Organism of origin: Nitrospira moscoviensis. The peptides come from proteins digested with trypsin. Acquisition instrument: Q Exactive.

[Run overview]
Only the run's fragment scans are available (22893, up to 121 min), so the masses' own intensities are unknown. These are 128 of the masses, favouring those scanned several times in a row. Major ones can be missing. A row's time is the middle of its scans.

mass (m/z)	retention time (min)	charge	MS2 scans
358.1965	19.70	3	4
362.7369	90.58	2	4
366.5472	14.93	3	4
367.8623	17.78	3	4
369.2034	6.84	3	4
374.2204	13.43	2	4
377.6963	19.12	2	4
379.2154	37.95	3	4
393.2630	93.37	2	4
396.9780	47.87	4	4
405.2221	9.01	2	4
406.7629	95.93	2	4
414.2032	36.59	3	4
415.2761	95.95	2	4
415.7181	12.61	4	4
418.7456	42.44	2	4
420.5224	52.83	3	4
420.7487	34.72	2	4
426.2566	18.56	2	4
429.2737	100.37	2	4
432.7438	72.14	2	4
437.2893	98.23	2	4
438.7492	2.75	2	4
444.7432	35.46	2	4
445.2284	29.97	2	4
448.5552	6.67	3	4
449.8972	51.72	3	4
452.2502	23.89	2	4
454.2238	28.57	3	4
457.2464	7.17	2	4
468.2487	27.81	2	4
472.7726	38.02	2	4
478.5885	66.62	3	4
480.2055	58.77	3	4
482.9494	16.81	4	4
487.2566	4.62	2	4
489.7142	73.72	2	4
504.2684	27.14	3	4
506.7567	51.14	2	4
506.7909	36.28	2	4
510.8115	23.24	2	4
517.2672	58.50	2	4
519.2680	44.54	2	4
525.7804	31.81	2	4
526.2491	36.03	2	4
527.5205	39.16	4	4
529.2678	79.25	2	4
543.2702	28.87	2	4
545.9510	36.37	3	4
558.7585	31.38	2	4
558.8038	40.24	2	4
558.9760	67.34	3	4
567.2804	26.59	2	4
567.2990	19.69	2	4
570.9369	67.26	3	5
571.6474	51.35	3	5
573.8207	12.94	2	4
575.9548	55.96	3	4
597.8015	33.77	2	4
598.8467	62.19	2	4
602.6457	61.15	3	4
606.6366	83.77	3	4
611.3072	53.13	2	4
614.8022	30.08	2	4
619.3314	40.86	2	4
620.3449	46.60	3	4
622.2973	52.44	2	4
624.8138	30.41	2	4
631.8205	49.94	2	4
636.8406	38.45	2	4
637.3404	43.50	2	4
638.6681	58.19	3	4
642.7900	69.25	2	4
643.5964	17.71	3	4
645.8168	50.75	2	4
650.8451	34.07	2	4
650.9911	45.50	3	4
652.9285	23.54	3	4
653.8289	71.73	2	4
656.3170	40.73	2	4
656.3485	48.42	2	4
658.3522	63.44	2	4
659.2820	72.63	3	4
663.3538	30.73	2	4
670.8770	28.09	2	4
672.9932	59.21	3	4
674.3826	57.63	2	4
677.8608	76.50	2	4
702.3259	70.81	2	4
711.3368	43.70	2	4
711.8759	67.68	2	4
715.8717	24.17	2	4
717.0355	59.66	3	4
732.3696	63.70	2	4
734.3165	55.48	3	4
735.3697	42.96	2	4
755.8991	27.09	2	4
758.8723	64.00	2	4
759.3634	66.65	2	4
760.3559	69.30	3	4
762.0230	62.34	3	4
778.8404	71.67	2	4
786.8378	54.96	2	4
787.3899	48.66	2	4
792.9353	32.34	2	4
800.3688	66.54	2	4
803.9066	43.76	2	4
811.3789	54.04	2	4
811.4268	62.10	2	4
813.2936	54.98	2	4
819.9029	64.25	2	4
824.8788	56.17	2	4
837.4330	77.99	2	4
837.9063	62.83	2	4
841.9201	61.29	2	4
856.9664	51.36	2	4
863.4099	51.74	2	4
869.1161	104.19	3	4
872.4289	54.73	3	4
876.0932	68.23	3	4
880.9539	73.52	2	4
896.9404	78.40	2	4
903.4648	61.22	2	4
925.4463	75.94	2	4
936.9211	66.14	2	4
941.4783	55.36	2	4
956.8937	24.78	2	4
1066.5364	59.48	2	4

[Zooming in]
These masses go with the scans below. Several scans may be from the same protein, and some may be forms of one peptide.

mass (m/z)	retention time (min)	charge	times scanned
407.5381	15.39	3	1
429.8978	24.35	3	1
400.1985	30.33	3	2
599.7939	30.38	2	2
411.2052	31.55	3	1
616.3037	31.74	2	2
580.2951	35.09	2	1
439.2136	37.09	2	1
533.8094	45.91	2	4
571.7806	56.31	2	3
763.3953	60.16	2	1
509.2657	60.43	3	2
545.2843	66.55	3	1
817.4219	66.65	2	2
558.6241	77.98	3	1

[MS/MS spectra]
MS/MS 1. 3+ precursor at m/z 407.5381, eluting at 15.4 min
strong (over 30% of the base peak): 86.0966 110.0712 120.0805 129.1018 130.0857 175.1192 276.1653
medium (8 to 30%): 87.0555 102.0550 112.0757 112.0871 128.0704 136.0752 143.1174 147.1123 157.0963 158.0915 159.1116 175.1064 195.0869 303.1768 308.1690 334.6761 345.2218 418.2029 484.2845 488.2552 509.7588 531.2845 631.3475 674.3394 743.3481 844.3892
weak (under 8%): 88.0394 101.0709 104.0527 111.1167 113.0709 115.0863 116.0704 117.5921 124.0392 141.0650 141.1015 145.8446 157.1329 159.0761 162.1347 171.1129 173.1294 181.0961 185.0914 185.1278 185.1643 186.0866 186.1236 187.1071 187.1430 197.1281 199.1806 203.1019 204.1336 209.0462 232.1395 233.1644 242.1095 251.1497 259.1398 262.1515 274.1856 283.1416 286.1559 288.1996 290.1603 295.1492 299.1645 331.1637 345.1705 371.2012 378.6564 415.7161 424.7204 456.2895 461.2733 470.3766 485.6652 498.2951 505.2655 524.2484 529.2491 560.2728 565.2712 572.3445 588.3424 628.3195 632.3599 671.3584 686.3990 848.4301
Sequences that fit:
* TTGMRPSVDTR [99%]
Protein: Ribosomal RNA large subunit methyltransferase L (rlmL, A0A0K2GCQ2)
Peak assignments:
88.04: imm D
104.05: imm M
112.09: imm R-NH3
158.09: y1-NH3
175.11: a2
175.12: y1
185.09: b2-H2O
203.10: b2
242.11: b3-H2O
259.14: y2-NH3
276.17: y2
345.17: int GMR
415.72: b8++
509.76: y9++
529.25: b5-H2O
560.27: y10++
674.34: y6

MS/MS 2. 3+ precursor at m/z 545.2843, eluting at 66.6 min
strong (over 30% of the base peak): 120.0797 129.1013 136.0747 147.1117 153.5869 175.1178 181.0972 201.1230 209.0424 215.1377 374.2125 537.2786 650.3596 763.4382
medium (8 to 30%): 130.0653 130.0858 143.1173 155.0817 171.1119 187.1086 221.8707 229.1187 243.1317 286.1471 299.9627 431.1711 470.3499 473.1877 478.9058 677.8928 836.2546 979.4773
Sequences that fit:
* IEDDVTPTLLYAQR [99%]
Protein: EfeO-type cupredoxin-like domain-containing protein (NITMOv2_4044, A0A0K2GHJ8)
Peak assignments:
136.07: imm Y
175.12: y1
201.12: int VT
215.14: a2
243.13: b2
286.15: y2-NH3
374.21: y3
473.19: b4
537.28: y4
650.36: y5
763.44: y6

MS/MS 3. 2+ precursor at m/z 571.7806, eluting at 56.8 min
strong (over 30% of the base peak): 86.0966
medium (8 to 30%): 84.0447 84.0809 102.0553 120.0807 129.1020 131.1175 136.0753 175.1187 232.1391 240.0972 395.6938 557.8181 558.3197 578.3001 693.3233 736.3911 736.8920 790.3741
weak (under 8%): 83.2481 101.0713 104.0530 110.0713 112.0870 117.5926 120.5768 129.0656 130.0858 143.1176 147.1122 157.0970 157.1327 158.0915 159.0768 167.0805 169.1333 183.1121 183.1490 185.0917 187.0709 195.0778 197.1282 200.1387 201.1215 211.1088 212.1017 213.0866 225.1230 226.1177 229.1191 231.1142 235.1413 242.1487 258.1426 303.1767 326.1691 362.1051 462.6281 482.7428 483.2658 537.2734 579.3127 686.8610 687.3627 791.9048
Sequences that fit:
* (pyro)-QQLPDQFQR [99%]
Protein: Acetyl-coenzyme A carboxylase carboxyl transferase subunit beta (accD, A0A0K2GA92)
Peak assignments:
84.04: a1
86.10: imm L/I
101.07: imm Q
112.09: imm R-NH3
120.08: imm F
158.09: y1-NH3
175.12: y1
185.09: int PD-CO
212.10: a2
213.09: int PD
240.10: b2
242.15: int QL
303.18: y2
326.17: int LPD
395.69: y6++
578.30: y4
693.32: b6
790.37: y6

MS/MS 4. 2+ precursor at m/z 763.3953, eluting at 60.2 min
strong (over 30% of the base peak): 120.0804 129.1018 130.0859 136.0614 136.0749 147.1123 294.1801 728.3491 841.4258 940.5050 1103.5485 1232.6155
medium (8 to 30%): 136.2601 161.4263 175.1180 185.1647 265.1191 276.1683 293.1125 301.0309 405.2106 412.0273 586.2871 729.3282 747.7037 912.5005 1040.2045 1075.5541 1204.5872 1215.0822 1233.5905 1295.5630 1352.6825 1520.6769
Sequences that fit:
* VLDREDLVYEFK [90%]
Protein: Sulfopyruvate decarboxylase, beta subunit (comE, A0A0K2G7V5)
Peak assignments:
120.08: imm F
129.10: y1-H2O
130.09: y1-NH3
136.07: imm Y
147.11: y1
185.16: a2
265.12: int YE-CO
276.17: y2-H2O
293.11: int YE
294.18: y2
405.21: y3-H2O
586.29: y4
728.35: b6
841.43: b7
940.51: b8
1232.62: b10

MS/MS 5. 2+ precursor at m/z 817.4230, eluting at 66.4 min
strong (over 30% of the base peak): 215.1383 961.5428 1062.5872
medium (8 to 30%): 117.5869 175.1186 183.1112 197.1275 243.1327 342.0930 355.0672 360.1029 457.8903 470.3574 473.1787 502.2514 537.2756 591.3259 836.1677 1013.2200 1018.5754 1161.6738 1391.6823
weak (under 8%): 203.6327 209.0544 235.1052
Same neutral mass as scan 2, in a different charge state and at about the same time. The peaks in common include scan 2's b2, b4, y1 and y4.
Sequences that fit:
* IEDDVTPTLLYAQR [90%]
Protein: EfeO-type cupredoxin-like domain-containing protein (NITMOv2_4044, A0A0K2GHJ8)
Peak assignments:
175.12: y1
215.14: a2
235.11: int YA
243.13: b2
342.09: int EDD-H2O
360.10: int EDD
473.18: b4
537.28: y4
961.54: y8
1062.59: y9

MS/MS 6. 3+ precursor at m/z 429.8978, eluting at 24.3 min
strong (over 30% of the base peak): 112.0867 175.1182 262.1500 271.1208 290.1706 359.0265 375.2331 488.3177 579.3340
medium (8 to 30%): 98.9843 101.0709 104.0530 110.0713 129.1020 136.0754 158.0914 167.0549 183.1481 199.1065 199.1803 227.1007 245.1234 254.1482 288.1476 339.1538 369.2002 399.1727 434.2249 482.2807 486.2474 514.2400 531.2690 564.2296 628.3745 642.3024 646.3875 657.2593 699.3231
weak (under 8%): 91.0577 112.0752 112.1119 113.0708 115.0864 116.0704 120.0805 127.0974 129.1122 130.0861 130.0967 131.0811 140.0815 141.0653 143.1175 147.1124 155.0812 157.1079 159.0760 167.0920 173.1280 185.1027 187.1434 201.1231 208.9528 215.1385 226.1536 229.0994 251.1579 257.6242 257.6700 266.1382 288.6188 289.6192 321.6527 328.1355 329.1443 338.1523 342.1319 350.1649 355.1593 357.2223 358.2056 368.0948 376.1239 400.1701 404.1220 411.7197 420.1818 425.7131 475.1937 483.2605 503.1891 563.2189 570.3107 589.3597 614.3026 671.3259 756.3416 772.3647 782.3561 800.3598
Sequences that fit:
* MRPEQGTLISR [99%]
Protein: Sulfopyruvate decarboxylase, beta subunit (comE, A0A0K2G7V5)
Peak assignments:
101.07: imm Q
104.05: imm M
112.09: imm R-NH3
129.11: imm R
131.08: int GT-CO
141.07: int GT-H2O
157.11: y1-H2O
158.09: y1-NH3
159.08: int GT
173.13: int IS-CO
175.12: y1
187.14: int TL-CO
199.11: int PE-CO
201.12: int IS
215.14: int TL
227.10: int PE
245.12: y2-NH3
257.62: b4++
262.15: y2
271.12: b2-NH3
288.15: b2
321.65: b5++
350.16: b6++
355.16: int PEQ
357.22: y3-H2O
358.21: y3-NH3
375.23: y3
486.25: a4
488.32: y4
514.24: b4
570.31: y10-NH3++
589.36: y5
614.30: a5
628.37: y6-H2O
642.30: b5
646.39: y6
671.33: a6
699.32: b6
782.36: b7-H2O
800.36: b7

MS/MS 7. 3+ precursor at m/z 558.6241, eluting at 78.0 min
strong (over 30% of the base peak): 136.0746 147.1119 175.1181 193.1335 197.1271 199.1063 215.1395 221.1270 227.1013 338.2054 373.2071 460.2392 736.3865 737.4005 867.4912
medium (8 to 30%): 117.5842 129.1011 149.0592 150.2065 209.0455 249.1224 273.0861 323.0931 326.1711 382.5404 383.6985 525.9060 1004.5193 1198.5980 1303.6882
Sequences that fit: no reliable match

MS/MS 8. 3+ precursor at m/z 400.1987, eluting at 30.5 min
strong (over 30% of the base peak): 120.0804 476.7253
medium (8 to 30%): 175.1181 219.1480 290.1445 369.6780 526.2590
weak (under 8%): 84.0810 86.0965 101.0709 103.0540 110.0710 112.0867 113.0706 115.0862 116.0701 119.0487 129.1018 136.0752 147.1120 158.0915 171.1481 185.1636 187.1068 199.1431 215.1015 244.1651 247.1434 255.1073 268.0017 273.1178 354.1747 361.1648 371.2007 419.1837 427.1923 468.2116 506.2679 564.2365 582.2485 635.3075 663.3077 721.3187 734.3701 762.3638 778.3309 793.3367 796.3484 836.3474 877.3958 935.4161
Sequences that fit:
* FVVDRYEDR [99%]
Protein: OsmC family protein (NITMOv2_0455, A0A0K2G7D7)
Peak assignments:
112.09: imm R-NH3
120.08: imm F
136.08: imm Y
158.09: y1-NH3
171.15: int VV-CO
175.12: y1
187.11: int VD-CO
199.14: int VV
215.10: int VD
219.15: a2
247.14: b2
273.12: y2-NH3
290.14: y2
361.16: y5-NH3++
369.68: y5++
371.20: int VDR
419.18: y3
427.19: y6++
468.21: y7-NH3++
476.73: y7++
526.26: y8++
564.24: y4-H2O
582.25: y4
721.32: y5-NH3
836.35: y6-NH3
935.42: y7-NH3

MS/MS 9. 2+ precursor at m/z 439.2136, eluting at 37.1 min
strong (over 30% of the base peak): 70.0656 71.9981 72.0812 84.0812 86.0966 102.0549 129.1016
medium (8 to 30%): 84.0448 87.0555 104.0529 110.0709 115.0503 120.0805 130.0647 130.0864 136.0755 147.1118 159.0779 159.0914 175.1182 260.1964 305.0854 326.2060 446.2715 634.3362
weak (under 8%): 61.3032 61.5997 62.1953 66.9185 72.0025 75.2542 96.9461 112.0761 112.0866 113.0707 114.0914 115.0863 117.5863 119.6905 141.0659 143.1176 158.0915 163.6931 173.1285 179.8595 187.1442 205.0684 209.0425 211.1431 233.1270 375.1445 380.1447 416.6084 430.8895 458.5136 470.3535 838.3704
Sequences that fit:
* GGEGMWLK [80%]
Protein: Acetyl-coenzyme A carboxylase carboxyl transferase subunit beta (accD, A0A0K2GA92), if the peptide is right
Peak assignments:
84.04: imm E-H2O
84.08: imm K-NH3
86.10: imm L/I
87.06: a2
102.05: imm E
104.05: imm M
115.05: b2
129.10: y1-H2O
130.09: y1-NH3
147.11: y1
159.09: imm W
260.20: y2
375.14: int GMW
446.27: y3
634.34: y5

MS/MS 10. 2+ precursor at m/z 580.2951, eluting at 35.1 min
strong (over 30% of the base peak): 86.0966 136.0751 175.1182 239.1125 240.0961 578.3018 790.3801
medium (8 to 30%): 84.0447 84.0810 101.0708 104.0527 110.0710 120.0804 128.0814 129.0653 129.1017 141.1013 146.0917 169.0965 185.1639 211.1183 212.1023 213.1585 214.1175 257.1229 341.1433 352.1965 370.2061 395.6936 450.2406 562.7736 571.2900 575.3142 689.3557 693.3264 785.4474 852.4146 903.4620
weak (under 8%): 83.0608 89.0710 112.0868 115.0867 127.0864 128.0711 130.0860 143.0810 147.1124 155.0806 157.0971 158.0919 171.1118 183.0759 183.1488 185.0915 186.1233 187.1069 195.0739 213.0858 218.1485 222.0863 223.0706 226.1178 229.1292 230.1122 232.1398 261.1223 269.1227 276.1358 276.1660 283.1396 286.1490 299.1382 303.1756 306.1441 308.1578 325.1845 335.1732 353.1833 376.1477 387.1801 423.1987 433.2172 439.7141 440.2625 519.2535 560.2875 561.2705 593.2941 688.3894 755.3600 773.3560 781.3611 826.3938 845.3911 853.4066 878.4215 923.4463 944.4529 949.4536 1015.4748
Relative to scan 3, the neutral mass is about 17.03 Da heavier. Recurring here: that scan's y1, y2, y4, y6 and y6++. Moved by the same mass: scan 3's b2 to 257.12.
Sequences that fit:
* QQLPDQFQR [99%]
Protein: Acetyl-coenzyme A carboxylase carboxyl transferase subunit beta (accD, A0A0K2GA92)
Peak assignments:
84.04: imm Q-NH3
86.10: imm L/I
101.07: a1
112.09: imm R-NH3
120.08: imm F
158.09: y1-NH3
175.12: y1
185.09: int PD-CO
213.09: int PD
229.13: a2
239.11: b2-H2O
240.10: b2-NH3
257.12: b2
286.15: y2-NH3
303.18: y2
341.14: int PDQ
352.20: b3-H2O
353.18: b3-NH3
370.21: b3
387.18: y6-NH3++
395.69: y6++
433.22: y3-NH3
450.24: y3
560.29: y4-H2O
561.27: y4-NH3
571.29: p-H2O++
578.30: y4
693.33: y5
773.36: y6-NH3
790.38: y6
903.46: y7

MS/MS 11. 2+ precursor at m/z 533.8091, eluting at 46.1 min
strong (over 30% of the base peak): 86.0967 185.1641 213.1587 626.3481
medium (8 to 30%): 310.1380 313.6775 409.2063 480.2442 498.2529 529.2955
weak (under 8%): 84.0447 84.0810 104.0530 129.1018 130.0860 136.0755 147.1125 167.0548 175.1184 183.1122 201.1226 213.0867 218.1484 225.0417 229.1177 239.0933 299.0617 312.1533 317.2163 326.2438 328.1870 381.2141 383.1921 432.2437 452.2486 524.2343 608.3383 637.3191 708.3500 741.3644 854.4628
Sequences that fit:
* IVLDPPDVAK [99%]
Protein: Sulfopyruvate decarboxylase, beta subunit (comE, A0A0K2G7V5)
Peak assignments:
84.08: imm K-NH3
86.10: imm L/I
129.10: y1-H2O
130.09: y1-NH3
147.11: y1
185.16: a2
201.12: y2-NH3
213.09: int DP
213.16: b2
218.15: y2
229.12: int LD
310.14: int DPP
312.15: int PDV
313.68: y6++
317.22: y3
326.24: b3
328.19: int VLD
383.19: int PDVA
409.21: int PPDV
432.24: y4
480.24: int PPDVA
529.30: y5
608.34: y6-H2O
626.35: y6
854.46: y8

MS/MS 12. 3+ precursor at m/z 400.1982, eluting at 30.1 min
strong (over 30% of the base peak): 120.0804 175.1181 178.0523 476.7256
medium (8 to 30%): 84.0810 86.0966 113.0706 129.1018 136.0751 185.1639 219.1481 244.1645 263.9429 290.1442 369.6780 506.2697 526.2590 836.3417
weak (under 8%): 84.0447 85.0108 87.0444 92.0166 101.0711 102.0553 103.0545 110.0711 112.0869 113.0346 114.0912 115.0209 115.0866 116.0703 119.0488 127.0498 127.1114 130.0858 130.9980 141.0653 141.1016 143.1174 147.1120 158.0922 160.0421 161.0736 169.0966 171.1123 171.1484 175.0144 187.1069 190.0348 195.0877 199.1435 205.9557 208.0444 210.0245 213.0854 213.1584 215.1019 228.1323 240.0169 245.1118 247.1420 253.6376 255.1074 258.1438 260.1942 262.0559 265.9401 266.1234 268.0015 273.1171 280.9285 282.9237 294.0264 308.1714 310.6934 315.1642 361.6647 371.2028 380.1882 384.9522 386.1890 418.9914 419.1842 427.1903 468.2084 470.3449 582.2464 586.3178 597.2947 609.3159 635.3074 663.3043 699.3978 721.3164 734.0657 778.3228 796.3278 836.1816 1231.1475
The same precursor as scan 8 and at about the same time. The peaks in common include scan 8's y1, y2, y3, y4, y5++, y6++, y7++ and y8++.
Sequences that fit:
* FVVDRYEDR [99%]
Protein: OsmC family protein (NITMOv2_0455, A0A0K2G7D7)
Peak assignments:
84.04: imm E-H2O
102.06: imm E
112.09: imm R-NH3
120.08: imm F
136.08: imm Y
158.09: y1-NH3
171.15: int VV-CO
175.12: y1
187.11: int VD-CO
199.14: int VV
215.10: int VD
219.15: a2
247.14: b2
273.12: y2-NH3
290.14: y2
369.68: y5++
371.20: int VDR
419.18: y3
427.19: y6++
468.21: y7-NH3++
476.73: y7++
526.26: y8++
582.25: y4
721.32: y5-NH3
836.34: y6-NH3

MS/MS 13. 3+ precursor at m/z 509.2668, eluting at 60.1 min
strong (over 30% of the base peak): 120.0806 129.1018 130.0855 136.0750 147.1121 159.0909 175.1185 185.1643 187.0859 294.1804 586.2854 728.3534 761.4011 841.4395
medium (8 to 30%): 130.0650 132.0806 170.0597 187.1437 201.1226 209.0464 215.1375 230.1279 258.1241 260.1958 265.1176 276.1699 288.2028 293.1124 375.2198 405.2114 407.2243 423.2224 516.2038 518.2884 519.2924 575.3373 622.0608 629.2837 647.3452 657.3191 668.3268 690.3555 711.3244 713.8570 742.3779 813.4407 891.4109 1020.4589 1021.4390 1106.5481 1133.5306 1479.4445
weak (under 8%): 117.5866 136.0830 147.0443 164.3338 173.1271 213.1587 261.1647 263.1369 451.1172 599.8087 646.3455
The same neutral mass as scan 4, at another charge and at about the same time. Recurring here: scan 4's b6, b7, y1, y2 and y4.
Sequences that fit:
* VLDREDLVYEFK [99%]
Protein: Sulfopyruvate decarboxylase, beta subunit (comE, A0A0K2G7V5)
Peak assignments:
120.08: imm F
129.10: y1-H2O
130.09: y1-NH3
136.08: imm Y
147.11: y1
185.16: a2
213.16: b2
263.14: int VY
265.12: int YE-CO
276.17: y2-H2O
293.11: int YE
294.18: y2
405.21: y3-H2O
423.22: y3
516.20: int DRED
586.29: y4
599.81: y9++
657.32: y10++
668.33: y5-NH3
711.32: b6-NH3
713.86: y11++
728.35: b6
813.44: a7
841.44: b7

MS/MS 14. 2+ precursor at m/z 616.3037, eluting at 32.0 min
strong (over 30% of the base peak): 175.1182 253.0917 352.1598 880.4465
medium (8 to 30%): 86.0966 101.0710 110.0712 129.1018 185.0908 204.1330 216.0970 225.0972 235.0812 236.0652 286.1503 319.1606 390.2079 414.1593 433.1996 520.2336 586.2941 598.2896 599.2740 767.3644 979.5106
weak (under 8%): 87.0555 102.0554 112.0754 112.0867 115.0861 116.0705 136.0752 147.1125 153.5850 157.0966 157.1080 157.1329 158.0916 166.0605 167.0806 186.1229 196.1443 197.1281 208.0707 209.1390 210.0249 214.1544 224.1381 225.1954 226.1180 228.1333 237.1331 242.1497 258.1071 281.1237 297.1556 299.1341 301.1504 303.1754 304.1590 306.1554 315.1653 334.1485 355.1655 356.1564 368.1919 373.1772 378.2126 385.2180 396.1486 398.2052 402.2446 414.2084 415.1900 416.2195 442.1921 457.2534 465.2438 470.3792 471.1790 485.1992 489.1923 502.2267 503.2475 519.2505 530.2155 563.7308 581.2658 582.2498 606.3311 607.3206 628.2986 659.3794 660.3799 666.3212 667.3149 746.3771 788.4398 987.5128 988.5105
Sequences that fit:
* DHVLTFEGGTR [99%]
Protein: OsmC family protein (NITMOv2_0455, A0A0K2G7D7)
Peak assignments:
86.10: imm L/I
102.06: imm E
110.07: imm H
112.09: imm R-NH3
157.11: y1-H2O
158.09: y1-NH3
175.12: y1
209.14: int HV-CO
216.10: int GGT
225.10: a2
235.08: b2-H2O
237.13: int HV
253.09: b2
334.15: b3-H2O
352.16: b3
373.18: y4-NH3
390.21: y4
465.24: b4
502.23: y5-NH3
519.25: y5
666.32: y6
767.36: y7
880.45: y8
979.51: y9

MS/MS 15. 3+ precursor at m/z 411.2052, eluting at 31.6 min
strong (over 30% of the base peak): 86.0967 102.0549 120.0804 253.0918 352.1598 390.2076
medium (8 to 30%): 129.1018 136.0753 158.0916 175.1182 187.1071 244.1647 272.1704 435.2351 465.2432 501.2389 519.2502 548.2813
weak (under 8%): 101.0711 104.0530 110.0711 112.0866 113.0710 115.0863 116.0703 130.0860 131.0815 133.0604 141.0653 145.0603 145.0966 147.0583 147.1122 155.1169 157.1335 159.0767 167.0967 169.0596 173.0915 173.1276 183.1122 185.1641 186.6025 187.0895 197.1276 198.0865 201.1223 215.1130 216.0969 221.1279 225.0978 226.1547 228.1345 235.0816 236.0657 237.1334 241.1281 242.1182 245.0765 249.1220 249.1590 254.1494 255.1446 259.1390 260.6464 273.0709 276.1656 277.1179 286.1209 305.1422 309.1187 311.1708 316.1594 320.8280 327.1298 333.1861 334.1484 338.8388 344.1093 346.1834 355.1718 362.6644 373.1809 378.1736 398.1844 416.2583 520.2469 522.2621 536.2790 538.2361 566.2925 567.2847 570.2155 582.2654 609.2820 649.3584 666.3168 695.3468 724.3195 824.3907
Same neutral mass as scan 14, in a different charge state and at about the same time. Shared peaks include that scan's b2, b3, b4, y1, y4, y5 and y6.
Sequences that fit:
* DHVLTFEGGTR [99%]
Protein: OsmC family protein (NITMOv2_0455, A0A0K2G7D7)
Peak assignments:
86.10: imm L/I
102.05: imm E
110.07: imm H
112.09: imm R-NH3
120.08: imm F
131.08: int GT-CO
141.07: int GT-H2O
158.09: y1-NH3
159.08: int GT
167.10: y3++
175.12: y1
186.60: y4-H2O++
198.09: int GGT-H2O
216.10: int GGT
221.13: int TF-CO
225.10: a2
235.08: b2-H2O
237.13: int HV
249.12: int TF
253.09: b2
259.14: y2-NH3
276.17: y2
277.12: int FE
316.16: y3-NH3
333.19: y3
334.15: b3-H2O
352.16: b3
373.18: y4-NH3
390.21: y4
465.24: b4
501.24: y5-H2O
519.25: y5
520.25: b10-H2O++
548.28: b5-H2O
566.29: b5
666.32: y6
695.35: b6-H2O
824.39: b7-H2O

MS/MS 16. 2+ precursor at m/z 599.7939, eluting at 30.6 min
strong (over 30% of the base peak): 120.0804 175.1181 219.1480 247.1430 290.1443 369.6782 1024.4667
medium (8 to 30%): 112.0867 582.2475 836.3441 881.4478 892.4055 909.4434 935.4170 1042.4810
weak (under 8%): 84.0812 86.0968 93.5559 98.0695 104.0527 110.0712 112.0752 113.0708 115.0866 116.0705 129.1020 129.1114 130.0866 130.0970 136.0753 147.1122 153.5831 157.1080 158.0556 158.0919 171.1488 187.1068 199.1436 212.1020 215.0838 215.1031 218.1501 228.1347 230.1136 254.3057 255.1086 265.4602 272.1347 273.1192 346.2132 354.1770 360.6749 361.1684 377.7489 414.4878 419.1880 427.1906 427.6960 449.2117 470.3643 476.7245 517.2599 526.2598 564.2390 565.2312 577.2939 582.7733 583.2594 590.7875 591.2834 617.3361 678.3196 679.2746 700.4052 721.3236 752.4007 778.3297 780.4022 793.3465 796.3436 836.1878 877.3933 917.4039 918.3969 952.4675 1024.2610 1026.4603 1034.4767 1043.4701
Same neutral mass as scan 12, in a different charge state and at about the same time. Recurring here: scan 12's y1, y2, y3, y4, y5++, y6++, y7++ and y8++.
Sequences that fit:
* FVVDRYEDR [99%]
Protein: OsmC family protein (NITMOv2_0455, A0A0K2G7D7)
Peak assignments:
112.09: imm R-NH3
120.08: imm F
129.11: imm R
136.08: imm Y
157.11: y1-H2O
158.09: y1-NH3
171.15: int VV-CO
175.12: y1
187.11: int VD-CO
199.14: int VV
215.10: int VD
219.15: a2
247.14: b2
272.13: y2-H2O
273.12: y2-NH3
290.14: y2
346.21: b3
360.67: y5-H2O++
361.17: y5-NH3++
369.68: y5++
419.19: y3
427.19: y6++
427.70: y6++ iso1
449.21: int RYE
476.72: y7++
517.26: y8-H2O++
526.26: y8++
564.24: y4-H2O
582.25: y4
590.79: p-H2O++
591.28: p-NH3++
617.34: b5
721.32: y5-NH3
752.40: a6
780.40: b6
836.34: y6-NH3
881.45: a7
892.41: b7-NH3
909.44: b7
935.42: y7-NH3
1024.47: b8
1034.48: y8-NH3

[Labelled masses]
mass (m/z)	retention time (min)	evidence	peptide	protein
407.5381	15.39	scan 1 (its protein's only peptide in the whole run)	TTGMRPSVDTR	rlmL (rests on one peptide)
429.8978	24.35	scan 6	MRPEQGTLISR	comE
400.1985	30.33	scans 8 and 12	FVVDRYEDR	OsmC family protein (A0A0K2G7D7)
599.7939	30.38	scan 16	FVVDRYEDR	OsmC family protein (A0A0K2G7D7)
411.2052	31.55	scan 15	DHVLTFEGGTR	OsmC family protein (A0A0K2G7D7)
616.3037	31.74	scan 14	DHVLTFEGGTR	OsmC family protein (A0A0K2G7D7)
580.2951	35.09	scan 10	QQLPDQFQR	accD
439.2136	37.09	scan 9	GGEGMWLK (uncertain)	accD, if the peptide is right
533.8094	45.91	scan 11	IVLDPPDVAK	comE
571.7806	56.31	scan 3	(pyro)-QQLPDQFQR	accD
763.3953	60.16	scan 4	VLDREDLVYEFK	comE
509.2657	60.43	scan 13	VLDREDLVYEFK	comE
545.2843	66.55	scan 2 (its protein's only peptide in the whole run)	IEDDVTPTLLYAQR	EfeO-type cupredoxin-like domain-containing protein (A0A0K2GHJ8) (rests on one peptide)
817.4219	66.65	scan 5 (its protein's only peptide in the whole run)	IEDDVTPTLLYAQR	EfeO-type cupredoxin-like domain-containing protein (A0A0K2GHJ8) (rests on one peptide)
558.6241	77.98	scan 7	no label	-

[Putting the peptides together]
- Scans 4, 6, 11 and 13: 3 peptides of Sulfopyruvate decarboxylase, beta subunit (comE, A0A0K2G7V5). These scans cover residues 1-11, 140-151 and 176-185 of its 192 residues.
- Scans 8, 12, 14, 15 and 16: 2 peptides of OsmC family protein (NITMOv2_0455, A0A0K2G7D7). These scans cover residues 25-35 and 78-86 of its 148 residues.